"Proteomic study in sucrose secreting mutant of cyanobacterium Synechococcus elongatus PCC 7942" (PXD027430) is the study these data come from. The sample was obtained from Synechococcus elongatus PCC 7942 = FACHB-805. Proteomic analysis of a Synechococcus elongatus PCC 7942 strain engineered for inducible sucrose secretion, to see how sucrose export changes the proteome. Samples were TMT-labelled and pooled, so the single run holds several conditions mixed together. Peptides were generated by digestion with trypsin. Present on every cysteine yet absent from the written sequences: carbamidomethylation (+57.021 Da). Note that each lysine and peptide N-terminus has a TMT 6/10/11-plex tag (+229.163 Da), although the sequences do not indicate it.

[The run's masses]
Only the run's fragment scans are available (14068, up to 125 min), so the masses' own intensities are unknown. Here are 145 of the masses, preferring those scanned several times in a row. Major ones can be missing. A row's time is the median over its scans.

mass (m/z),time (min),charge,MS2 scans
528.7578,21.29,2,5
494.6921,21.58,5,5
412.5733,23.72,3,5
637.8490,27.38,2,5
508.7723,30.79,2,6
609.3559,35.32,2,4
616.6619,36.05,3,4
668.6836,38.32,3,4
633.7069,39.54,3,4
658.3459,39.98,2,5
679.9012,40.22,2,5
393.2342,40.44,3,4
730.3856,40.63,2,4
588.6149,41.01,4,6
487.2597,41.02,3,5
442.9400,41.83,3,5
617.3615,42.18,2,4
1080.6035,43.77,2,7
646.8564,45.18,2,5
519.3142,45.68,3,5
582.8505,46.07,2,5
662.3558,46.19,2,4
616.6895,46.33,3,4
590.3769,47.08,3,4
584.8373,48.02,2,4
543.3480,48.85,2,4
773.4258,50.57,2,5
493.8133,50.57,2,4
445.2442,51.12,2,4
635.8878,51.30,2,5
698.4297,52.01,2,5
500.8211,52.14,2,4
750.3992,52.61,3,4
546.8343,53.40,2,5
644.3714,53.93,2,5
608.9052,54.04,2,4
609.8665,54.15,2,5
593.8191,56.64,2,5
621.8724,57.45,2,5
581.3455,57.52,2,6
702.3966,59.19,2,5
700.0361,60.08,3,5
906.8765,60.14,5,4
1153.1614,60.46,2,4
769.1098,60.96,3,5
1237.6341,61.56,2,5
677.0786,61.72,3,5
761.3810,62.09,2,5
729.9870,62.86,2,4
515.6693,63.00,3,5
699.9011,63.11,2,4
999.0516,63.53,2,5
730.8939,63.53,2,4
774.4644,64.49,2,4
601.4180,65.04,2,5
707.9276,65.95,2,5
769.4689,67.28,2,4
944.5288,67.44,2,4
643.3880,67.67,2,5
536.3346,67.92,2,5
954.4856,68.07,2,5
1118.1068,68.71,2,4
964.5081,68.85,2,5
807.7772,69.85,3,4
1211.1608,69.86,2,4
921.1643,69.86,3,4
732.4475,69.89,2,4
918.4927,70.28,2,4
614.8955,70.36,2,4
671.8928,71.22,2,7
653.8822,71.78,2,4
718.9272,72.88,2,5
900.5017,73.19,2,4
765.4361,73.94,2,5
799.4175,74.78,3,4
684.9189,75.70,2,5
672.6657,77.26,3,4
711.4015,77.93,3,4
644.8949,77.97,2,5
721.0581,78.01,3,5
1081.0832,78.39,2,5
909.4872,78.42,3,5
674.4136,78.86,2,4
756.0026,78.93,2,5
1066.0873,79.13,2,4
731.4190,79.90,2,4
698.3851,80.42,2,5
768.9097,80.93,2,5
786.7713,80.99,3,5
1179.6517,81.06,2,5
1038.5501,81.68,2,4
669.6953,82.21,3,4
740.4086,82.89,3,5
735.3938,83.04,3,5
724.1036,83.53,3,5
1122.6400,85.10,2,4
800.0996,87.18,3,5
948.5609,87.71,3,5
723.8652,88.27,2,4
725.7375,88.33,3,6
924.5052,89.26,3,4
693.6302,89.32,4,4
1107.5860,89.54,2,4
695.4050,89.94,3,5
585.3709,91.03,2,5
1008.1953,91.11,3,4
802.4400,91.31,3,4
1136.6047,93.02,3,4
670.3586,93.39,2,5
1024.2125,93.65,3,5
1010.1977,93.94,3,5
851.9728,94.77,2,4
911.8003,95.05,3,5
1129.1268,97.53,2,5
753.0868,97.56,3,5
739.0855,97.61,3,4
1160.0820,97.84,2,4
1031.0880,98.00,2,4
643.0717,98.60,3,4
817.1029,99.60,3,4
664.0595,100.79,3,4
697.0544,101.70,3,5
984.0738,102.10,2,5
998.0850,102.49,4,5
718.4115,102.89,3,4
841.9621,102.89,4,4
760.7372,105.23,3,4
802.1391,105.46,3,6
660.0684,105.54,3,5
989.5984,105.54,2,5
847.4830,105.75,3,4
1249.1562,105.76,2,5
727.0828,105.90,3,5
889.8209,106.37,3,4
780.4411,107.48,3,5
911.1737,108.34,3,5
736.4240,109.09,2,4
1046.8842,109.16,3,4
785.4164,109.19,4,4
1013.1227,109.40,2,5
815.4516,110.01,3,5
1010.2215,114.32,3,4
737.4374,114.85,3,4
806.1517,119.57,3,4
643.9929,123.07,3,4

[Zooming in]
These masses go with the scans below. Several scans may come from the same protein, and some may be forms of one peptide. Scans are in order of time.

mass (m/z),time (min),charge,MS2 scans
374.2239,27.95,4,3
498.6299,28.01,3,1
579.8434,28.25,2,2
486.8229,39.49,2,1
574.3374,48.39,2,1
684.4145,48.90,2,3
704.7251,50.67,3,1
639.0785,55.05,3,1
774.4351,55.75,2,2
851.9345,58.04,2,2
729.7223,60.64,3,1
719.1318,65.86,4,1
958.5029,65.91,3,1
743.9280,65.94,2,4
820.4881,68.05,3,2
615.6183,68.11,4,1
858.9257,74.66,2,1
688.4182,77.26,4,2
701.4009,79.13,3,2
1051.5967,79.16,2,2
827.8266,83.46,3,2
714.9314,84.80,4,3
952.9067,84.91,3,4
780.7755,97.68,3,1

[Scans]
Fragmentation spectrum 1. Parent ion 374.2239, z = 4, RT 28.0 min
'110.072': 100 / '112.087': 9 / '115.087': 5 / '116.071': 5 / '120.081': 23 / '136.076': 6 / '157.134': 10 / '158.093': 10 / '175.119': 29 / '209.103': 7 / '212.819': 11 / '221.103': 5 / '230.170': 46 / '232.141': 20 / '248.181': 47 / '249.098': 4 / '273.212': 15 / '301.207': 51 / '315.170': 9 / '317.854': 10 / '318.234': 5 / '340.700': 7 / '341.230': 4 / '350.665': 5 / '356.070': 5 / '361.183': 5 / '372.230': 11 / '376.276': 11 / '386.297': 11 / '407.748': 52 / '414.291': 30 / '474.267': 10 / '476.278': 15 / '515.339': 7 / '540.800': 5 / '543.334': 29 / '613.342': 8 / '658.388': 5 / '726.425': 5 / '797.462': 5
Possible peptides:
- AIEHALRLEGR (confidence 0.99)
Source protein: Isocitrate dehydrogenase [NADP] (Synpcc7942_1719, Q31MH0)
Assigned peaks:
- y1+, 175.119
- y2+, 232.141
- y3+, 361.183
- y4+, 474.267
- y6++, 372.230
- y7++, 407.748
- y8++, 476.278
- y8+++, 317.854
- y9++, 540.800
- b1+, 301.207
- b2+, 414.291
- b3+, 543.334
- b4++, 340.700
- y1-NH3+, 158.093
- y5-NH3+, 613.342
- y6-NH3+, 726.425
- y7-NH3+, 797.462
- a1+, 273.212
- a2+, 386.297
- a3+, 515.339
- HA internal, 209.103
- ALR internal, 341.230
- imm. H, 110.072
- imm. R-NH3, 112.087
- whole tag, 230.170

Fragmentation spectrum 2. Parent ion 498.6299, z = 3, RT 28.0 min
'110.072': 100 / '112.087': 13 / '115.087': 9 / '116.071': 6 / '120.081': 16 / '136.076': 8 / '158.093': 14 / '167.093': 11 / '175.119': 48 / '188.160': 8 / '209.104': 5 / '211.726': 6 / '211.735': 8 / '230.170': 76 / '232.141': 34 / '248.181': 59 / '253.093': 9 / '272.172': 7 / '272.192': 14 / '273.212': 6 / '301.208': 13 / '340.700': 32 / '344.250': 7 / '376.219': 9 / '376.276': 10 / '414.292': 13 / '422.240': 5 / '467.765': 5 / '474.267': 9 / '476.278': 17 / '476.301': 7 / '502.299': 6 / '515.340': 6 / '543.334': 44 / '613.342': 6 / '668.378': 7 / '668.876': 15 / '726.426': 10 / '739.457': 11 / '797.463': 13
Same neutral mass as scan 1, in a different charge state and at about the same time. The peaks in common include scan 1's b1+, b2+, b3+, b4++, y1+, y2+, y4+ and y8++.
Possible peptides:
- AIEHALRLEGR (confidence 0.99)
Source protein: Isocitrate dehydrogenase [NADP] (Synpcc7942_1719, Q31MH0)
Assigned peaks:
- y1+, 175.119
- y2+, 232.141
- y4+, 474.267
- y8++, 476.278
- b1+, 301.208
- b2+, 414.292
- b3+, 543.334
- b4++, 340.700
- b5++, 376.219
- y1-NH3+, 158.093
- y5-NH3+, 613.342
- y6-NH3+, 726.426
- y7-NH3+, 797.463
- y8-NH3++, 467.765
- b7-NH3++, 502.299
- a1+, 273.212
- a3+, 515.340
- HA internal, 209.104
- imm. H, 110.072
- imm. R-NH3, 112.087
- whole tag, 230.170

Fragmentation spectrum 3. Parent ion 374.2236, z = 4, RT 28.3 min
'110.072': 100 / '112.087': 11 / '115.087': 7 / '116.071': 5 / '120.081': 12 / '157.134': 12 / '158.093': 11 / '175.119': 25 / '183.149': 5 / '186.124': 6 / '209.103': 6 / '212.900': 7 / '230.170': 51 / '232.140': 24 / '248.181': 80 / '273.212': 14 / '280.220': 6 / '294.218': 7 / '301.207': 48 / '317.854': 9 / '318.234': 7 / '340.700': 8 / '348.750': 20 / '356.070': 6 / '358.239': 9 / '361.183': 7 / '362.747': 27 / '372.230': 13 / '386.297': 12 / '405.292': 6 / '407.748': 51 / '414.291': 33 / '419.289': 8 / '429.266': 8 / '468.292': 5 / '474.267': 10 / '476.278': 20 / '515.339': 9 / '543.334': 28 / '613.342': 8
The same precursor as scan 1 and at about the same time. The peaks in common include scan 1's y1+, y2+, y3+, y4+, y6++, y7++, y8++ and y8+++.
Possible peptides:
- AIEHALRLEGR (confidence 0.99)
Source protein: Isocitrate dehydrogenase [NADP] (Synpcc7942_1719, Q31MH0)
Assigned peaks:
- y1+, 175.119
- y2+, 232.140
- y3+, 361.183
- y4+, 474.267
- y6++, 372.230
- y7++, 407.748
- y8++, 476.278
- y8+++, 317.854
- b1+, 301.207
- b2+, 414.291
- b3+, 543.334
- b4++, 340.700
- y1-NH3+, 158.093
- y5-NH3+, 613.342
- a1+, 273.212
- a2+, 386.297
- a3+, 515.339
- HA internal, 209.103
- imm. H, 110.072
- imm. R-NH3, 112.087
- whole tag, 230.170

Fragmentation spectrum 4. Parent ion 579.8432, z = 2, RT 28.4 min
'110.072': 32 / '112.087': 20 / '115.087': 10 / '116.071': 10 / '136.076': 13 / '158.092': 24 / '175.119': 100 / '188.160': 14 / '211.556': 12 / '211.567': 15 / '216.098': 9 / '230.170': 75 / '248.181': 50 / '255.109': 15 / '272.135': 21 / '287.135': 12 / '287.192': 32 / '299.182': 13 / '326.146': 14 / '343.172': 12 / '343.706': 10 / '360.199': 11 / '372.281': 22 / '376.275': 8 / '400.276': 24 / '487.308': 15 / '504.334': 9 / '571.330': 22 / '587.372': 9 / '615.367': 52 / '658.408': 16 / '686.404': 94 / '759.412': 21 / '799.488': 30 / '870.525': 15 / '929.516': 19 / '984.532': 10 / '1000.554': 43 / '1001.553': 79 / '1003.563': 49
Possible peptides:
- GISQAIANR (confidence 0.99)
Source protein: Isocitrate dehydrogenase [NADP] (Synpcc7942_1719, Q31MH0)
Assigned peaks:
- y1+, 175.119
- y3+, 360.199
- y7+, 759.412
- b1+, 287.192
- b2+, 400.276
- b3+, 487.308
- b4+, 615.367
- b5+, 686.404
- b6+, 799.488
- b7+, 870.525
- y1-NH3+, 158.092
- y2-NH3+, 272.135
- y3-NH3+, 343.172
- a2+, 372.281
- a4+, 587.372
- a5+, 658.408
- parent-NH3++, 571.330
- SQ internal, 216.098
- SQA internal, 287.135
- imm. R-NH3, 112.087
- whole tag, 230.170

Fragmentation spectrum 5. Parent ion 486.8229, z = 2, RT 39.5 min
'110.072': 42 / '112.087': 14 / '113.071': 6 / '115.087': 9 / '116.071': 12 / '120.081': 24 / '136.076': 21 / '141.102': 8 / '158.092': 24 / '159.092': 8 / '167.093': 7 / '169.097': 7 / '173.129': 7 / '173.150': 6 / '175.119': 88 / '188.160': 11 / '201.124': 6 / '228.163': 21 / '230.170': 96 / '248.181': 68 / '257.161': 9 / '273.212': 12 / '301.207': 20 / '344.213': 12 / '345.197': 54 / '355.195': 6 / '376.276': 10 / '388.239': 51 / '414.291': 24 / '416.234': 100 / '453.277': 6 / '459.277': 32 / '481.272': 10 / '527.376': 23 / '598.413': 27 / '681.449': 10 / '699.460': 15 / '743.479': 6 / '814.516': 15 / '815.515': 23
Possible peptides:
- ALLATVR (confidence 0.99)
Source protein: Haloalkane dehalogenase (Synpcc7942_0901, Q31PT8)
Assigned peaks:
- y1+, 175.119
- b1+, 301.207
- b2+, 414.291
- b3+, 527.376
- b4+, 598.413
- b5+, 699.460
- y1-NH3+, 158.092
- y2-NH3+, 257.161
- b5-H2O+, 681.449
- a1+, 273.212
- imm. R-NH3, 112.087
- whole tag, 230.170

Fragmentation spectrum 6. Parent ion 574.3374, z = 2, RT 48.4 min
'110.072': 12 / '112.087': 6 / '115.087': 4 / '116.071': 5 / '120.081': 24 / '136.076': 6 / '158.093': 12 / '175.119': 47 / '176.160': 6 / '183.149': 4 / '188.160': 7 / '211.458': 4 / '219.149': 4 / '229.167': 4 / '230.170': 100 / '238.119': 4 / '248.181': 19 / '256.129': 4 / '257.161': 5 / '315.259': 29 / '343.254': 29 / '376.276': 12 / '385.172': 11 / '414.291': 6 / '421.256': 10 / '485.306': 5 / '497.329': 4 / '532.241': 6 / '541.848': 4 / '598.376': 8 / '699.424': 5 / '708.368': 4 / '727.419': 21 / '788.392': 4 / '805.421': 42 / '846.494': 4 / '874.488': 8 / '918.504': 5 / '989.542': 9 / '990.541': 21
Possible peptides:
- LPSAEFVR (confidence 0.99)
Source protein: Haloalkane dehalogenase (Synpcc7942_0901, Q31PT8)
Assigned peaks:
- y1+, 175.119
- y3+, 421.256
- y6+, 708.368
- y7+, 805.421
- b1+, 343.254
- b4+, 598.376
- b5+, 727.419
- b6+, 874.488
- y1-NH3+, 158.093
- y2-NH3+, 257.161
- y7-NH3+, 788.392
- a1+, 315.259
- a5+, 699.424
- a6+, 846.494
- PSA-H2O internal, 238.119
- PSA internal, 256.129
- PSAE internal, 385.172
- PSAEF internal, 532.241
- imm. R-NH3, 112.087
- imm. F, 120.081
- whole tag, 230.170

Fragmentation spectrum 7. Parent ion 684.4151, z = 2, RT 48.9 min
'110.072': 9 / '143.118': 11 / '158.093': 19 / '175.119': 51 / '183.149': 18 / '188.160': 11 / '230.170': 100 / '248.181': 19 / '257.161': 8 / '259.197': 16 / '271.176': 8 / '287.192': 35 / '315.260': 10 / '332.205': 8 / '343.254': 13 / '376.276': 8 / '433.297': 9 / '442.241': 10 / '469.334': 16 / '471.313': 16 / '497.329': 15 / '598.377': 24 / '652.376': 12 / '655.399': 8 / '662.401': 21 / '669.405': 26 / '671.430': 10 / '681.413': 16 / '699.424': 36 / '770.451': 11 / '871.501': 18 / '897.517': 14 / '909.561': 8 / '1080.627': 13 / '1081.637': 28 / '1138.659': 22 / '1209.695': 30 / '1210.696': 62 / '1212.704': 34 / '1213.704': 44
Possible peptides:
- GPLTTPIGGGIR (confidence 0.99)
Source protein: Isocitrate dehydrogenase [NADP] (Synpcc7942_1719, Q31MH0)
Assigned peaks:
- y1+, 175.119
- y7+, 669.405
- y8+, 770.451
- y9+, 871.501
- y11+, 1081.637
- b1+, 287.192
- b3+, 497.329
- b4+, 598.377
- b5+, 699.424
- b7+, 909.561
- b10+, 1080.627
- y1-NH3+, 158.093
- y2-NH3+, 271.176
- y5-NH3+, 442.241
- y7-NH3+, 652.376
- b5-H2O+, 681.413
- a1+, 259.197
- a3+, 469.334
- a5+, 671.430
- whole tag, 230.170

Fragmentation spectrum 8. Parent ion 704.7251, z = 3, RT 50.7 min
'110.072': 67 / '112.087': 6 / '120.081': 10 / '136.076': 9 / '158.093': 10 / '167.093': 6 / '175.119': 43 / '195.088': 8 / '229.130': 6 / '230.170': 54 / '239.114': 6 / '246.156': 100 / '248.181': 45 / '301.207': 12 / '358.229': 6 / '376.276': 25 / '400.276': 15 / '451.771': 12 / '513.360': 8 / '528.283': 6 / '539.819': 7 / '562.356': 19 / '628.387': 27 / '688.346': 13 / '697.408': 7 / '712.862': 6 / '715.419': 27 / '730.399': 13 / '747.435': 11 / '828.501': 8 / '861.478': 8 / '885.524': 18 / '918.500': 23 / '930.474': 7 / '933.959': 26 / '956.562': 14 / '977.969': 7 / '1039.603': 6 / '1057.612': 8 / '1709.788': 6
Possible peptides:
- AVLDSIGATHGNGQWK (confidence 0.99)
Source protein: Isocitrate dehydrogenase [NADP] (Synpcc7942_1719, Q31MH0)
Assigned peaks:
- y1+, 376.276
- y2+, 562.356
- y4+, 747.435
- y5+, 861.478
- y6+, 918.500
- y7++, 528.283
- b1+, 301.207
- b2+, 400.276
- b3+, 513.360
- b4+, 628.387
- b5+, 715.419
- b6+, 828.501
- b7+, 885.524
- b8+, 956.562
- b9+, 1057.612
- b5-H2O+, 697.408
- b9-H2O+, 1039.603
- HG-CO internal, 167.093
- HG internal, 195.088
- TH internal, 239.114
- imm. H, 110.072
- whole tag, 230.170

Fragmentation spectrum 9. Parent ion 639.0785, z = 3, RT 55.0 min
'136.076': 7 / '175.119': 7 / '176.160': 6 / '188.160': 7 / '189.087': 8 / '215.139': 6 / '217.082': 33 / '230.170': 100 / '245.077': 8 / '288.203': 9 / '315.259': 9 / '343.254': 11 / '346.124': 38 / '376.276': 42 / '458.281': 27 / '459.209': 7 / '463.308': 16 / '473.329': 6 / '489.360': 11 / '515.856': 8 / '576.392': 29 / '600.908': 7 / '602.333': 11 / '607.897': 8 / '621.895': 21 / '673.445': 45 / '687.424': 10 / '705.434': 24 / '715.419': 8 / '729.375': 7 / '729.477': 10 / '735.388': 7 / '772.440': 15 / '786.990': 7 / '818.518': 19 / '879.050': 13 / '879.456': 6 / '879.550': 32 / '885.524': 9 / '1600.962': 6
Possible peptides:
- LDSGIGIKPISK (confidence 0.99)
Source protein: Isocitrate dehydrogenase [NADP] (Synpcc7942_1719, Q31MH0)
Assigned peaks:
- y1+, 376.276
- y2+, 463.308
- y3+, 576.392
- y4+, 673.445
- y5++, 515.856
- y7++, 600.908
- y10++, 729.477
- y11++, 786.990
- b1+, 343.254
- b2+, 458.281
- b4+, 602.333
- b5+, 715.419
- b6+, 772.440
- b7+, 885.524
- b8++, 621.895
- a1+, 315.259
- a5+, 687.424
- whole tag, 230.170

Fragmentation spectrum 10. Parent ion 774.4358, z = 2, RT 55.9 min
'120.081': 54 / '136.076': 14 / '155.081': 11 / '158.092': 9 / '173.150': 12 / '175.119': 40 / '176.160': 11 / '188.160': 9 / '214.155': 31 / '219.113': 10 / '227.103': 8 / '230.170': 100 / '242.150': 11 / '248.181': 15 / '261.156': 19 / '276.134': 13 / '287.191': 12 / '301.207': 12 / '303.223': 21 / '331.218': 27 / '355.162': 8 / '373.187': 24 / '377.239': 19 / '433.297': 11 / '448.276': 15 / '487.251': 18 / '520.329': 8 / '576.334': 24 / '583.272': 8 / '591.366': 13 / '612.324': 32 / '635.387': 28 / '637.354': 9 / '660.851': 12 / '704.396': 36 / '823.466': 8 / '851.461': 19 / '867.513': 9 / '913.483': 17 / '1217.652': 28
Possible peptides:
- TPEQLDVVVYR (confidence 0.90)
Source protein: Isocitrate dehydrogenase [NADP] (Synpcc7942_1719, Q31MH0)
Assigned peaks:
- y1+, 175.119
- y5+, 635.387
- y10+, 1217.652
- b1+, 331.218
- b6+, 913.483
- y1-NH3+, 158.092
- a1+, 303.223
- PEQ internal, 355.162
- PEQLD internal, 583.272
- imm. Y, 136.076
- whole tag, 230.170

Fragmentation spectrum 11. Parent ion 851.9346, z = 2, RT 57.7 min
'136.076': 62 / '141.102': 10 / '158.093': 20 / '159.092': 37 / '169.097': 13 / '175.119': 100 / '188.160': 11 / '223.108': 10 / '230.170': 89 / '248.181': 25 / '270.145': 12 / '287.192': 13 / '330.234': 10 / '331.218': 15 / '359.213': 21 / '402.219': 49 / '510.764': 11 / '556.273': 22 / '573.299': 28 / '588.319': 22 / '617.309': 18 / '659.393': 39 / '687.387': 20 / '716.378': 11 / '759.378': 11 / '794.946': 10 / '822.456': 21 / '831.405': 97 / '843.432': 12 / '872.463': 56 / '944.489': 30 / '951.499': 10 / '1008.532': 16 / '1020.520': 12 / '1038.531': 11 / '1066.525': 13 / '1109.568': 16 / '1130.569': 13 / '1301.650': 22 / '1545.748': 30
Possible peptides:
- GDGTGVDIWPATER (confidence 0.99)
Source protein: Isocitrate dehydrogenase [NADP] (Synpcc7942_1719, Q31MH0)
Assigned peaks:
- y1+, 175.119
- y5+, 573.299
- y6+, 759.378
- y7+, 872.463
- y12+, 1301.650
- b1+, 287.192
- b2+, 402.219
- b5+, 617.309
- b6+, 716.378
- b7+, 831.405
- b8+, 944.489
- b9+, 1130.569
- y1-NH3+, 158.093
- y5-NH3+, 556.273
- PA-CO internal, 141.102
- PA internal, 169.097
- PAT internal, 270.145
- imm. W, 159.092
- whole tag, 230.170

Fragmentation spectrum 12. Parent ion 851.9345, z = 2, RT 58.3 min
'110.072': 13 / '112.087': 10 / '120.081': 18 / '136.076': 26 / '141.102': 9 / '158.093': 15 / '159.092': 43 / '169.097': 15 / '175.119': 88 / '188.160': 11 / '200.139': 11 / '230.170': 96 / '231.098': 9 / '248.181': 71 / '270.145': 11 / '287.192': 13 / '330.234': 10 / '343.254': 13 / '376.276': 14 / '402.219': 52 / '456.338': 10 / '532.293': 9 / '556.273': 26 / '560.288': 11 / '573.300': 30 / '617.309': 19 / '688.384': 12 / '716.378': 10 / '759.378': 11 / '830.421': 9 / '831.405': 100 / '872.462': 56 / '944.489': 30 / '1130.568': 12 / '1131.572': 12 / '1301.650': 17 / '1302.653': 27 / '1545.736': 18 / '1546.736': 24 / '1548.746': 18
Same precursor as scan 11. The peaks in common include that scan's b7+, b8+, b9+, y1+, y5+, y6+, y7+ and y12+.
Possible peptides:
- GDGTGVDIWPATER (confidence 0.99)
Source protein: Isocitrate dehydrogenase [NADP] (Synpcc7942_1719, Q31MH0)
Assigned peaks:
- y1+, 175.119
- y5+, 573.300
- y6+, 759.378
- y7+, 872.462
- y12+, 1301.650
- b1+, 287.192
- b2+, 402.219
- b4+, 560.288
- b5+, 617.309
- b6+, 716.378
- b7+, 831.405
- b8+, 944.489
- b9+, 1130.568
- y1-NH3+, 158.093
- y5-NH3+, 556.273
- a4+, 532.293
- a6+, 688.384
- PA-CO internal, 141.102
- PA internal, 169.097
- TE internal, 231.098
- PAT internal, 270.145
- imm. R-NH3, 112.087
- imm. W, 159.092
- whole tag, 230.170
- b9+ 13C, 1131.572
- y12+ 13C, 1302.653

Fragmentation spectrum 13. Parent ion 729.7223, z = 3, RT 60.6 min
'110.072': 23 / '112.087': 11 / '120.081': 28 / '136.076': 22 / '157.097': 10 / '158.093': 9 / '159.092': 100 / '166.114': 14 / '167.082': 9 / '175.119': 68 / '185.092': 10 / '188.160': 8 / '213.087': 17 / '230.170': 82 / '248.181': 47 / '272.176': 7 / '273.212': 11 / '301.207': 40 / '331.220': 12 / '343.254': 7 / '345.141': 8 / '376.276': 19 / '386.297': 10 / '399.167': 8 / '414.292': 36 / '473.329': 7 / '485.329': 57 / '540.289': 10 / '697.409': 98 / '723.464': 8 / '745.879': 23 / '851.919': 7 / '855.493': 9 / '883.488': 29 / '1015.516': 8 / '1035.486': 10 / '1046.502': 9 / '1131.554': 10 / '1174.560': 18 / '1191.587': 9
Possible peptides:
- AIAPDWIGAGFSSQPERR (confidence 0.90)
Source protein: Haloalkane dehalogenase (Synpcc7942_0901, Q31PT8)
Assigned peaks:
- y1+, 175.119
- y2+, 331.220
- y2++, 166.114
- y11+, 1191.587
- y13++, 745.879
- y15++, 851.919
- b1+, 301.207
- b2+, 414.292
- b3+, 485.329
- b5+, 697.409
- b6+, 883.488
- y1-NH3+, 158.093
- y4-NH3+, 540.289
- y9-NH3+, 1046.502
- y11-NH3+, 1174.560
- a1+, 273.212
- a2+, 386.297
- a6+, 855.493
- PD-CO internal, 185.092
- PD internal, 213.087
- PDW internal, 399.167
- imm. R-NH3, 112.087
- imm. F, 120.081
- imm. W, 159.092
- whole tag, 230.170

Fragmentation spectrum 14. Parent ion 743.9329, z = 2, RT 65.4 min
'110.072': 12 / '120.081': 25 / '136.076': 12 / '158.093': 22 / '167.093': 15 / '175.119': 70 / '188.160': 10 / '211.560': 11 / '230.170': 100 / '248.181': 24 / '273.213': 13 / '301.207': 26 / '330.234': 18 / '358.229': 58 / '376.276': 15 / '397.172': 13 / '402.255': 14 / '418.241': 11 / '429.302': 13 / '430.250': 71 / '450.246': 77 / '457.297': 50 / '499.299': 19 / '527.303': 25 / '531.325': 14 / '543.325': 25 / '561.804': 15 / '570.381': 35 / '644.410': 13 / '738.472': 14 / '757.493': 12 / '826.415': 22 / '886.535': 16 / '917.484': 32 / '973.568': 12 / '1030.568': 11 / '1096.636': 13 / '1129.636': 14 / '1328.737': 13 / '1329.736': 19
Possible peptides:
- QVLPAIADAGFR (confidence 0.99)
Source protein: Haloalkane dehalogenase (Synpcc7942_0901, Q31PT8)
Assigned peaks:
- y1+, 175.119
- y4+, 450.246
- y9+, 917.484
- y10+, 1030.568
- y11+, 1129.636
- b1+, 358.229
- b2+, 457.297
- b3+, 570.381
- b5+, 738.472
- y1-NH3+, 158.093
- a1+, 330.234
- a2+, 429.302
- imm. F, 120.081
- whole tag, 230.170

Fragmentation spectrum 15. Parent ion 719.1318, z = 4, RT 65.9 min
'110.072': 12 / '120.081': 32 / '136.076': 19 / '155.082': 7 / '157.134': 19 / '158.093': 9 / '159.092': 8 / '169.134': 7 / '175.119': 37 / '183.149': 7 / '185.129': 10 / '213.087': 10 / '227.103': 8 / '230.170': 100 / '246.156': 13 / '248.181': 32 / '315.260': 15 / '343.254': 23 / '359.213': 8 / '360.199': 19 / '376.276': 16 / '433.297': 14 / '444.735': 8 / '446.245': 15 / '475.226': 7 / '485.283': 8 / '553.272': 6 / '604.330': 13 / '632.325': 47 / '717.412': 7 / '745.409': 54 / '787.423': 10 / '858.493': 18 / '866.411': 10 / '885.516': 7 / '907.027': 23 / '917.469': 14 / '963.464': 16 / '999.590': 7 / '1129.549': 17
Possible peptides:
- ESWILANQESKPDLSLEDNAR (confidence 0.99)
Source protein: Isocitrate dehydrogenase [NADP] (Synpcc7942_1719, Q31MH0)
Assigned peaks:
- y1+, 175.119
- y2+, 246.156
- y3+, 360.199
- y4+, 475.226
- y8+, 917.469
- y10+, 1129.549
- y12++, 787.423
- b1+, 359.213
- b2+, 446.245
- b3+, 632.325
- b4+, 745.409
- b5+, 858.493
- y1-NH3+, 158.093
- a3+, 604.330
- a4+, 717.412
- LA-CO internal, 157.134
- LA internal, 185.129
- PD internal, 213.087
- imm. W, 159.092
- whole tag, 230.170

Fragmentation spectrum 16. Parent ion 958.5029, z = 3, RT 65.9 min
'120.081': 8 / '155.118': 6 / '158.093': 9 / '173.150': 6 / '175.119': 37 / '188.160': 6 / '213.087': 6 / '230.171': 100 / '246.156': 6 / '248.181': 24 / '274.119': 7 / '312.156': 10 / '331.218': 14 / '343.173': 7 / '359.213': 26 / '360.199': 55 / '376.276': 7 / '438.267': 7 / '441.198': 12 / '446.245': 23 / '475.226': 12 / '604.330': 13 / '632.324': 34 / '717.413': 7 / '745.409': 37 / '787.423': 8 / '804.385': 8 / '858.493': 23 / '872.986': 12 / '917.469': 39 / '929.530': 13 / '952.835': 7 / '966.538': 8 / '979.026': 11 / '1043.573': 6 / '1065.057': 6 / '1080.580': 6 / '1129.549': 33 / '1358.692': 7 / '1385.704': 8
Same neutral mass as scan 15, at another charge and at about the same time. The peaks in common include scan 15's b5+, y1+, y2+, y3+, y4+, y8+, y10+ and y12++.
Possible peptides:
- ESWILANQESKPDLSLEDNAR (confidence 0.99)
Source protein: Isocitrate dehydrogenase [NADP] (Synpcc7942_1719, Q31MH0)
Assigned peaks:
- y1+, 175.119
- y2+, 246.156
- y3+, 360.199
- y4+, 475.226
- y7+, 804.385
- y8+, 917.469
- y10+, 1129.549
- y12++, 787.423
- y17++, 1065.057
- b1+, 359.213
- b2+, 446.245
- b3+, 632.324
- b4+, 745.409
- b5+, 858.493
- b6+, 929.530
- b7+, 1043.573
- b11++, 872.986
- b13++, 979.026
- y1-NH3+, 158.093
- y3-NH3+, 343.173
- a1+, 331.218
- a3+, 604.330
- a4+, 717.413
- parent-NH3+++, 952.835
- PD internal, 213.087
- SW internal, 274.119
- whole tag, 230.171

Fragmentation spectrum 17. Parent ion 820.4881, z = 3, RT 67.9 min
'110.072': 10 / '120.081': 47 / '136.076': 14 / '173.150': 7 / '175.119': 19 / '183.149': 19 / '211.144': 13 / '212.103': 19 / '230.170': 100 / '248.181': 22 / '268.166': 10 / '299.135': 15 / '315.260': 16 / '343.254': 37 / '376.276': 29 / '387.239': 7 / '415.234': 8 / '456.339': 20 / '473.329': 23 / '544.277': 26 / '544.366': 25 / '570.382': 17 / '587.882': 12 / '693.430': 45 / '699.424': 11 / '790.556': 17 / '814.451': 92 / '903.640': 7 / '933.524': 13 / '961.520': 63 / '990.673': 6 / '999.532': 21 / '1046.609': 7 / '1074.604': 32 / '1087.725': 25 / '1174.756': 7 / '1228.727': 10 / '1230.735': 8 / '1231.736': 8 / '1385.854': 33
Possible peptides:
- LLNEDFIPNSPSLGKK (confidence 0.99)
Source protein: Isocitrate dehydrogenase [NADP] (Synpcc7942_1719, Q31MH0)
Assigned peaks:
- y1+, 376.276
- y3+, 790.556
- y4+, 903.640
- y5+, 990.673
- y6+, 1087.725
- y6++, 544.366
- y7+, 1174.756
- y7++, 587.882
- y9+, 1385.854
- y9++, 693.430
- b1+, 343.254
- b2+, 456.339
- b3+, 570.382
- b4+, 699.424
- b5+, 814.451
- b6+, 961.520
- b7+, 1074.604
- a1+, 315.260
- a6+, 933.524
- a7+, 1046.609
- IP-CO internal, 183.149
- IP internal, 211.144
- PN internal, 212.103
- PNS internal, 299.135
- imm. F, 120.081
- whole tag, 230.170

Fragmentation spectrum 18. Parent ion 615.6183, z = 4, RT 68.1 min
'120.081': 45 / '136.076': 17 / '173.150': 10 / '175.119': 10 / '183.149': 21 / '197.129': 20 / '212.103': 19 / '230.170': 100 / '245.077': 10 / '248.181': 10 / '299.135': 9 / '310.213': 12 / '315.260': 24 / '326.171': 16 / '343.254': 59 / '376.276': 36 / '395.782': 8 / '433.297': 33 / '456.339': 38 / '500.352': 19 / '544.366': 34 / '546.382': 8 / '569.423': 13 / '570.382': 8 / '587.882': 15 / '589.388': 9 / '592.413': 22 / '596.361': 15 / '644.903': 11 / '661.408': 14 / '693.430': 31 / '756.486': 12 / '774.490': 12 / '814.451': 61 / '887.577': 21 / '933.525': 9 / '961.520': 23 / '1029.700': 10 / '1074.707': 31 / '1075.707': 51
Same neutral mass as scan 17, in a different charge state and at about the same time. The peaks in common include scan 17's b2+, b3+, b5+, b6+, y1+, y6++, y7++ and y9++.
Possible peptides:
- LLNEDFIPNSPSLGKK (confidence 0.99)
Source protein: Isocitrate dehydrogenase [NADP] (Synpcc7942_1719, Q31MH0)
Assigned peaks:
- y1+, 376.276
- y3++, 395.782
- y6++, 544.366
- y7++, 587.882
- y8++, 644.903
- y9++, 693.430
- b1+, 343.254
- b2+, 456.339
- b3+, 570.382
- b5+, 814.451
- b6+, 961.520
- a1+, 315.260
- a6+, 933.525
- PN internal, 212.103
- ED internal, 245.077
- PNS internal, 299.135
- imm. F, 120.081
- whole tag, 230.170

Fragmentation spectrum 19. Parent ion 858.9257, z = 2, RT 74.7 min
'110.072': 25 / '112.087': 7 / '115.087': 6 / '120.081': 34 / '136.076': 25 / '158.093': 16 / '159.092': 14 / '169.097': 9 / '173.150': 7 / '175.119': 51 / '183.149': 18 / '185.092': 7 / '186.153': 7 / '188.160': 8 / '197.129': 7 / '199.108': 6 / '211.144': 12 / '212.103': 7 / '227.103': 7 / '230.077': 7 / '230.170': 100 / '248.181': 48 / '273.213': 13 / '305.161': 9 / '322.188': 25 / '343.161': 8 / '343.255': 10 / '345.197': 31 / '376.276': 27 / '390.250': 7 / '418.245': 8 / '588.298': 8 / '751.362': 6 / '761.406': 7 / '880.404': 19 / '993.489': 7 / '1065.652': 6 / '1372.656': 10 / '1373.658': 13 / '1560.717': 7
Possible peptides:
- DWGYELATTEFR (confidence 0.99)
Source protein: Isocitrate dehydrogenase [NADP] (Synpcc7942_1719, Q31MH0)
Assigned peaks:
- y1+, 175.119
- y2+, 322.188
- y11+, 1372.656
- b1+, 345.197
- b3+, 588.298
- b4+, 751.362
- b5+, 880.404
- b6+, 993.489
- y1-NH3+, 158.093
- y2-NH3+, 305.161
- imm. R-NH3, 112.087
- imm. F, 120.081
- imm. Y, 136.076
- imm. W, 159.092
- whole tag, 230.170
- y11+ 13C, 1373.658

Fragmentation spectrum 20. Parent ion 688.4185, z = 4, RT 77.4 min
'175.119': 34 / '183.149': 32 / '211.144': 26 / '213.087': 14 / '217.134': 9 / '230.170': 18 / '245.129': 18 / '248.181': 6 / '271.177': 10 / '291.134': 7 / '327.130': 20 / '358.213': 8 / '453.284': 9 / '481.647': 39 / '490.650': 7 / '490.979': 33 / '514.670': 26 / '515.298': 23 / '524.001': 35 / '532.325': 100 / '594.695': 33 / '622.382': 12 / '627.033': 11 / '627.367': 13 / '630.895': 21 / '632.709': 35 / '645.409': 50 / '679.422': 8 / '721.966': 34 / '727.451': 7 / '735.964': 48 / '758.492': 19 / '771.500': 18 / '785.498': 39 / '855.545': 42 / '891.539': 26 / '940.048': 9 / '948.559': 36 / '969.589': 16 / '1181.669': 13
Possible peptides:
- IRFEAGKPIVPDNPIIPFIR (confidence 0.99)
Source protein: Isocitrate dehydrogenase [NADP] (Synpcc7942_1719, Q31MH0)
Assigned peaks:
- y1+, 175.119
- y4+, 532.325
- y5+, 645.409
- y6+, 758.492
- y7+, 855.545
- y8+, 969.589
- y10+, 1181.669
- b7++, 630.895
- b8++, 679.422
- b8+++, 453.284
- b9++, 735.964
- b9+++, 490.979
- b10++, 785.498
- b10+++, 524.001
- b12++, 891.539
- b12+++, 594.695
- b13++, 948.559
- b13+++, 632.709
- y2-NH3+, 271.177
- y4-NH3+, 515.298
- b7-NH3++, 622.382
- b9-NH3++, 727.451
- b13-NH3++, 940.048
- PI-CO internal, 183.149
- PI internal, 211.144
- PD internal, 213.087
- PF-CO internal, 217.134
- PF internal, 245.129
- PDN internal, 327.130
- IPF internal, 358.213
- whole tag, 230.170

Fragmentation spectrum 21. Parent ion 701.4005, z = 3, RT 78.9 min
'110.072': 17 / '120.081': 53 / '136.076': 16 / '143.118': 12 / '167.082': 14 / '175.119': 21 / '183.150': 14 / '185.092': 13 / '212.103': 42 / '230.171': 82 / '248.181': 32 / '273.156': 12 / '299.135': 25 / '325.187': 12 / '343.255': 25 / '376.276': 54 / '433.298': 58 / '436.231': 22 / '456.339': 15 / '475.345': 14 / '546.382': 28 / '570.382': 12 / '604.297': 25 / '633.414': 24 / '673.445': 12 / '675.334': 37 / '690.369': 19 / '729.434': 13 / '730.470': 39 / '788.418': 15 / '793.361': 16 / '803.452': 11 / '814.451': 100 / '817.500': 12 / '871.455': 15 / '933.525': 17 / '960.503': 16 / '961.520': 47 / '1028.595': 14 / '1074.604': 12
Against scan 17, the neutral mass is about 357.26 Da lighter. The peaks in common include scan 17's b1+, b2+, b3+, b5+, b6+, b7+ and y1+. Shifted by that mass: that scan's y3+ to 433.298 (y2+ here), y4+ to 546.382 (y3+ here), y5+ to 633.414 (y4+ here), y6+ to 730.470 (y5+ here), y7+ to 817.500 (y6+ here).
Possible peptides:
- LLNEDFIPNSPSLGK (confidence 0.99)
Source protein: Isocitrate dehydrogenase [NADP] (Synpcc7942_1719, Q31MH0)
Assigned peaks:
- y1+, 376.276
- y2+, 433.298
- y3+, 546.382
- y4+, 633.414
- y5+, 730.470
- y6+, 817.500
- y8+, 1028.595
- b1+, 343.255
- b2+, 456.339
- b3+, 570.382
- b5+, 814.451
- b6+, 961.520
- b7+, 1074.604
- a6+, 933.525
- SP-H2O internal, 167.082
- SP internal, 185.092
- PN internal, 212.103
- PNS internal, 299.135
- IPN internal, 325.187
- imm. F, 120.081
- whole tag, 230.171

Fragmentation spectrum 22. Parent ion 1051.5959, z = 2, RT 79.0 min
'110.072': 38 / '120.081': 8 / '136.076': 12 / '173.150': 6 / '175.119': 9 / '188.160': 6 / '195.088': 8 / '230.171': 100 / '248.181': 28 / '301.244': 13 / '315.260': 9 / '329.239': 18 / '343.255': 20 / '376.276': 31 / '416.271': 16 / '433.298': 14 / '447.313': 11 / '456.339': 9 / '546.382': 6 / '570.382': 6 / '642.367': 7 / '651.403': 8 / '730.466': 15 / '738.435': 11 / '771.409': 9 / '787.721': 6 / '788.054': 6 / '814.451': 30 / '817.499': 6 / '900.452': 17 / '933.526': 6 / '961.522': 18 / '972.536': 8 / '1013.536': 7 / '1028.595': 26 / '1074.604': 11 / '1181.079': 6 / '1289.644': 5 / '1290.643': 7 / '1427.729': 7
The same neutral mass as scan 21, at another charge and at about the same time. Shared peaks include scan 21's b6+, b7+, y1+, y2+, y3+, y5+, y6+ and y8+.
Possible peptides:
- LLNEDFIPNSPSLGK (confidence 0.99)
Source protein: Isocitrate dehydrogenase [NADP] (Synpcc7942_1719, Q31MH0)
Assigned peaks:
- y1+, 376.276
- y2+, 433.298
- y3+, 546.382
- y5+, 730.466
- y6+, 817.499
- y8+, 1028.595
- b1+, 343.255
- b2+, 456.339
- b3+, 570.382
- b5+, 814.451
- b6+, 961.522
- b7+, 1074.604
- y2-NH3+, 416.271
- a1+, 315.260
- a6+, 933.526
- imm. F, 120.081
- whole tag, 230.171
Apparently also in the isolation window: VSPEEELQGLDIGEHGMEAYSGFAK (3+), giving y2+ 447.313, b4+ 642.367, y4+ 651.403, y5+ 738.435, b5+ 771.409, b6+ 900.452, y7+ 972.536, b7+ 1013.536, y10+ 1289.644

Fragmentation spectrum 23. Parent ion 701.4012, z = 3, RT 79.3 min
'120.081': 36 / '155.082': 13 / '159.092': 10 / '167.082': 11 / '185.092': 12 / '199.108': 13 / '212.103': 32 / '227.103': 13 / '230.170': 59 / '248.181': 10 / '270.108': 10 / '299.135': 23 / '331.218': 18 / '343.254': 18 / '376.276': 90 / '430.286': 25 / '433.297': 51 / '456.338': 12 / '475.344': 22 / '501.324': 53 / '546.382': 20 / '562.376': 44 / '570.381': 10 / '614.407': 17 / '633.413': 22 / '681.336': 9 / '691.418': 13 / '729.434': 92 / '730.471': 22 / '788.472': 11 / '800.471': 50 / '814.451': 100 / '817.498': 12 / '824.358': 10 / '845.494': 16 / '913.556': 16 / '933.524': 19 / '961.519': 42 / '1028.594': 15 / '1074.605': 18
Same precursor as scan 21 and at about the same time. The peaks in common include that scan's b7+, y1+, y2+, y3+, y4+, y5+, y6+ and y8+.
Possible peptides:
- LLNEDFIPNSPSLGK (confidence 0.99)
Source protein: Isocitrate dehydrogenase [NADP] (Synpcc7942_1719, Q31MH0)
Assigned peaks:
- y1+, 376.276
- y2+, 433.297
- y3+, 546.382
- y4+, 633.413
- y5+, 730.471
- y6+, 817.498
- y8+, 1028.594
- b1+, 343.254
- b2+, 456.338
- b3+, 570.381
- b5+, 814.451
- b6+, 961.519
- b7+, 1074.605
- y6-NH3+, 800.471
- a6+, 933.524
- SP-H2O internal, 167.082
- SP internal, 185.092
- PN internal, 212.103
- PNS internal, 299.135
- imm. F, 120.081
- whole tag, 230.170

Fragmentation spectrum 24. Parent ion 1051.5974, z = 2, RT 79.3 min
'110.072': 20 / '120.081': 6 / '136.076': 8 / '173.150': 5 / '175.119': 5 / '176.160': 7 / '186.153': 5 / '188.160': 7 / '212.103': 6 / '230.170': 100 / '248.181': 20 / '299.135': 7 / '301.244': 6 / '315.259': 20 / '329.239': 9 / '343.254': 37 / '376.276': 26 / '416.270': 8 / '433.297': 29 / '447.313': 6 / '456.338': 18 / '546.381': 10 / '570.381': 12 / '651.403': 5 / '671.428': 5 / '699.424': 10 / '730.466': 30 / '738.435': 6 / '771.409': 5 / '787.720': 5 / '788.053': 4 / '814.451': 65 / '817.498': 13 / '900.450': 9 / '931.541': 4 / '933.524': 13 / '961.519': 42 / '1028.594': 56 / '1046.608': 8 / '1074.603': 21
The same neutral mass as scan 21, at another charge and at about the same time. Recurring here: that scan's b6+, b7+, y1+, y2+, y3+, y5+, y6+ and y8+.
Possible peptides:
- LLNEDFIPNSPSLGK (confidence 0.99)
Source protein: Isocitrate dehydrogenase [NADP] (Synpcc7942_1719, Q31MH0)
Assigned peaks:
- y1+, 376.276
- y2+, 433.297
- y3+, 546.381
- y5+, 730.466
- y6+, 817.498
- y7+, 931.541
- y8+, 1028.594
- b1+, 343.254
- b2+, 456.338
- b3+, 570.381
- b4+, 699.424
- b5+, 814.451
- b6+, 961.519
- b7+, 1074.603
- y2-NH3+, 416.270
- a1+, 315.259
- a4+, 671.428
- a6+, 933.524
- a7+, 1046.608
- PN internal, 212.103
- PNS internal, 299.135
- imm. F, 120.081
- whole tag, 230.170
Apparently also in the isolation window: VSPEEELQGLDIGEHGMEAYSGFAK (3+), giving y2+ 447.313, y4+ 651.403, y5+ 738.435, b5+ 771.409, b6+ 900.450

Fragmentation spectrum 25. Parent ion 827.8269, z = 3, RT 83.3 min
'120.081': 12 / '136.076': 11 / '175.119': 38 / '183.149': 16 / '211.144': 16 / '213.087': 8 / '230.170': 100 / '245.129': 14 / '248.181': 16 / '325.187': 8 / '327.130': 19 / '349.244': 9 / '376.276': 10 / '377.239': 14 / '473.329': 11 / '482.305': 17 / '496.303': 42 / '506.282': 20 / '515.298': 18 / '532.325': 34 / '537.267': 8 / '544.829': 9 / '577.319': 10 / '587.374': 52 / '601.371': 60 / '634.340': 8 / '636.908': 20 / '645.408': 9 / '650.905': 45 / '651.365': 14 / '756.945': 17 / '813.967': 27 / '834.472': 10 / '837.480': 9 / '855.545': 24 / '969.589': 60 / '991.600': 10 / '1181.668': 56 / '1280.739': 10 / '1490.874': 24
Against scan 20, the neutral mass is about 269.19 Da lighter. Recurring here: that scan's y1+, y4+, y5+, y7+, y8+ and y10+. Moved by the same mass, divided by the ion's charge: scan 20's b7++ to 496.303 (b5++ here), b8++ to 544.829 (b6++ here), b9++ to 601.371 (b7++ here), b10++ to 650.905 (b8++ here), b12++ to 756.945 (b10++ here).
Possible peptides:
- FEAGKPIVPDNPIIPFIR (confidence 0.99)
Source protein: Isocitrate dehydrogenase [NADP] (Synpcc7942_1719, Q31MH0)
Assigned peaks:
- y1+, 175.119
- y4+, 532.325
- y5+, 645.408
- y7+, 855.545
- y8+, 969.589
- y10+, 1181.668
- y11+, 1280.739
- y13+, 1490.874
- b1+, 377.239
- b2+, 506.282
- b3+, 577.319
- b4+, 634.340
- b5+, 991.600
- b5++, 496.303
- b6++, 544.829
- b7++, 601.371
- b8++, 650.905
- b10++, 756.945
- b11++, 813.967
- y4-NH3+, 515.298
- a1+, 349.244
- PI-CO internal, 183.149
- PI internal, 211.144
- PD internal, 213.087
- PF internal, 245.129
- NPI internal, 325.187
- PDN internal, 327.130
- PDNPI internal, 537.267
- imm. F, 120.081
- whole tag, 230.170

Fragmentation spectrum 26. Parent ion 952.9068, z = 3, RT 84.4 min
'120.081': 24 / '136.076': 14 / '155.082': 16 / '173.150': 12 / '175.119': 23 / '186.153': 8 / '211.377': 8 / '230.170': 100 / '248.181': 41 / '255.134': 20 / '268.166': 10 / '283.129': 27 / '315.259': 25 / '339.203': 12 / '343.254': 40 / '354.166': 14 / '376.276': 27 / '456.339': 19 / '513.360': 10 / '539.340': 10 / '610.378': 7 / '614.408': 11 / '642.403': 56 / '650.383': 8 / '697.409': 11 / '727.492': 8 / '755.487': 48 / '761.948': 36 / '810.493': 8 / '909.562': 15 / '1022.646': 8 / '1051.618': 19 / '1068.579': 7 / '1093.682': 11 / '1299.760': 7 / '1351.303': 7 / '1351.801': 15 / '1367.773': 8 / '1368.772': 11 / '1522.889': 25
Possible peptides:
- LLNEDFIPNSPSLGKKQIR (confidence 0.40)
- something else (confidence 0.60)
Source protein: Isocitrate dehydrogenase [NADP] (Synpcc7942_1719, Q31MH0), if the peptide is right
Assigned peaks:
- y1+, 175.119
- b1+, 343.254
- b2+, 456.339
- a1+, 315.259
- imm. F, 120.081
- whole tag, 230.170

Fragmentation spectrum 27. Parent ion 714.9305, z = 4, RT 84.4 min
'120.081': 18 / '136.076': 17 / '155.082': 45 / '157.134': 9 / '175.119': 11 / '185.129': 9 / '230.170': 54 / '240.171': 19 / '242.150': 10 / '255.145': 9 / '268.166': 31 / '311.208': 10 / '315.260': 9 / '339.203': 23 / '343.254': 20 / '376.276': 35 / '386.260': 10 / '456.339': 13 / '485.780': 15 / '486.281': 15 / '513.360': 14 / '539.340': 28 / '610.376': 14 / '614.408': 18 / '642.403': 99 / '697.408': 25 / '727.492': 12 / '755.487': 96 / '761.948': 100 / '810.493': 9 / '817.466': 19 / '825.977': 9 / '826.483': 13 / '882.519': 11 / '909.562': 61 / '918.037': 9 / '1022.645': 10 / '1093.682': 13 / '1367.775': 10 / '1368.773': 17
Possible peptides:
- LLNEDFIPNSPSLGKKQIR (confidence 0.35)
- something else (confidence 0.65)
Source protein: Isocitrate dehydrogenase [NADP] (Synpcc7942_1719, Q31MH0), if the peptide is right
Assigned peaks:
- y1+, 175.119
- b1+, 343.254
- b2+, 456.339
- a1+, 315.260
- imm. F, 120.081
- whole tag, 230.170

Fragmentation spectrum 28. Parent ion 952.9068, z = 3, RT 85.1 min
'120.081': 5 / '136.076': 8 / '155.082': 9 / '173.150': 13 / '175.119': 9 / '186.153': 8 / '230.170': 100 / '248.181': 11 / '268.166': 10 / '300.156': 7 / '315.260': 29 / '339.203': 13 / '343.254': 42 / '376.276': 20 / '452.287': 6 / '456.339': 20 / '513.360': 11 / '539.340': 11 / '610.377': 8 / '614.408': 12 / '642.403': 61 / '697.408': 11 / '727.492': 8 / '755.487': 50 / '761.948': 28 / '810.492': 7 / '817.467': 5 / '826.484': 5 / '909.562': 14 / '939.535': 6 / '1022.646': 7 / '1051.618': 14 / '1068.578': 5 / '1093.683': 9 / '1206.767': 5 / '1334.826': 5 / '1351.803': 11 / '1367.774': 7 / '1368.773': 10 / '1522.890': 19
Possible peptides:
- LLNEDFIPNSPSLGKKQIR (confidence 0.35)
- something else (confidence 0.65)
Source protein: Isocitrate dehydrogenase [NADP] (Synpcc7942_1719, Q31MH0), if the peptide is right
Assigned peaks:
- y1+, 175.119
- b1+, 343.254
- b2+, 456.339
- a1+, 315.260
- imm. F, 120.081
- whole tag, 230.170

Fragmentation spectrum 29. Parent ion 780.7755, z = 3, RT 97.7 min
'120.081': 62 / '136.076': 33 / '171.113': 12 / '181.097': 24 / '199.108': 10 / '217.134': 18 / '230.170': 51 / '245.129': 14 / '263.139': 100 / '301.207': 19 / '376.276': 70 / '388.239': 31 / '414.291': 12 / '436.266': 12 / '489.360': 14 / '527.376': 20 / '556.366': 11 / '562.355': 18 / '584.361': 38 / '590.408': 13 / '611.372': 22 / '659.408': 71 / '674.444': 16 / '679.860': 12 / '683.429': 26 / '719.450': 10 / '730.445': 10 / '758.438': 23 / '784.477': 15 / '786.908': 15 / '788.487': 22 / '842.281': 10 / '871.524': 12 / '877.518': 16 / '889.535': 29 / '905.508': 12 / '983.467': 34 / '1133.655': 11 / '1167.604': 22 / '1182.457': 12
Possible peptides:
- IALFNTPFYAGASVPWK (confidence 0.98)
Source protein: Haloalkane dehalogenase (Synpcc7942_0901, Q31PT8)
Assigned peaks:
- y1+, 376.276
- y2+, 562.355
- y3+, 659.408
- b2+, 414.291
- b3+, 527.376
- b4+, 674.444
- b5+, 788.487
- b6+, 889.535
- b8+, 1133.655
- b6-H2O+, 871.524
- imm. F, 120.081
- imm. Y, 136.076
- whole tag, 230.170
Apparently also in the isolation window: GGPLGFFFDPTVSAETIK (3+), giving y2+ 489.360, y3+ 590.408, b5+ 611.372, y4+ 719.450, b6+ 758.438, y6+ 877.518, b7+ 905.508, b9+ 1167.604

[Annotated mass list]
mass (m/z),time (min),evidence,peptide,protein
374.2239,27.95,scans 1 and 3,AIEHALRLEGR,Isocitrate dehydrogenase [NADP] (Q31MH0)
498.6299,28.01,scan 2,AIEHALRLEGR,Isocitrate dehydrogenase [NADP] (Q31MH0)
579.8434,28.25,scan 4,GISQAIANR,Isocitrate dehydrogenase [NADP] (Q31MH0)
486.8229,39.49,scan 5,ALLATVR,Haloalkane dehalogenase (Q31PT8)
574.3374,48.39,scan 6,LPSAEFVR,Haloalkane dehalogenase (Q31PT8)
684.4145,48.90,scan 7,GPLTTPIGGGIR,Isocitrate dehydrogenase [NADP] (Q31MH0)
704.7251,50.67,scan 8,AVLDSIGATHGNGQWK,Isocitrate dehydrogenase [NADP] (Q31MH0)
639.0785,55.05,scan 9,LDSGIGIKPISK,Isocitrate dehydrogenase [NADP] (Q31MH0)
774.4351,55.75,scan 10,TPEQLDVVVYR,Isocitrate dehydrogenase [NADP] (Q31MH0)
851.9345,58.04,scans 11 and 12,GDGTGVDIWPATER,Isocitrate dehydrogenase [NADP] (Q31MH0)
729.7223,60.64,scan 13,AIAPDWIGAGFSSQPERR,Haloalkane dehalogenase (Q31PT8)
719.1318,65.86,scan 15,ESWILANQESKPDLSLEDNAR,Isocitrate dehydrogenase [NADP] (Q31MH0)
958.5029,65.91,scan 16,ESWILANQESKPDLSLEDNAR,Isocitrate dehydrogenase [NADP] (Q31MH0)
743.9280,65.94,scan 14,QVLPAIADAGFR,Haloalkane dehalogenase (Q31PT8)
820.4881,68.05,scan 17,LLNEDFIPNSPSLGKK,Isocitrate dehydrogenase [NADP] (Q31MH0)
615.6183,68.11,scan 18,LLNEDFIPNSPSLGKK,Isocitrate dehydrogenase [NADP] (Q31MH0)
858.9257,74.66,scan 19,DWGYELATTEFR,Isocitrate dehydrogenase [NADP] (Q31MH0)
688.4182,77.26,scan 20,IRFEAGKPIVPDNPIIPFIR,Isocitrate dehydrogenase [NADP] (Q31MH0)
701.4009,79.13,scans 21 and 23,LLNEDFIPNSPSLGK,Isocitrate dehydrogenase [NADP] (Q31MH0)
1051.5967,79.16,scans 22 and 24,LLNEDFIPNSPSLGK,Isocitrate dehydrogenase [NADP] (Q31MH0)
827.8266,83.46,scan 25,FEAGKPIVPDNPIIPFIR,Isocitrate dehydrogenase [NADP] (Q31MH0)
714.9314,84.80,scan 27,LLNEDFIPNSPSLGKKQIR (only a guess),"Isocitrate dehydrogenase [NADP] (Q31MH0), if the peptide is right"
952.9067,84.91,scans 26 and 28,LLNEDFIPNSPSLGKKQIR (only a guess),"Isocitrate dehydrogenase [NADP] (Q31MH0), if the peptide is right"
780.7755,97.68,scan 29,IALFNTPFYAGASVPWK,Haloalkane dehalogenase (Q31PT8)

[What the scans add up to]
- Scans 1, 2, 3, 4, 7, 8, 9, 10, 11, 12, 15, 16, 17, 18, 19, 20, 21, 22, 23, 24 and 25: 13 peptides of Isocitrate dehydrogenase [NADP] (Synpcc7942_1719, Q31MH0). These scans cover residues 14-47, 101-112, 143-153, 178-193, 197-208, 218-228, 250-261, 269-289, 312-327 and 434-442 of its 475 residues. Scans 26, 27 and 28 may belong here too.
- Scans 5, 6, 13, 14 and 29: 5 peptides of Haloalkane dehalogenase (Synpcc7942_0901, Q31PT8). These scans cover residues 61-90, 141-157, 210-216 and 261-268 of its 298 residues.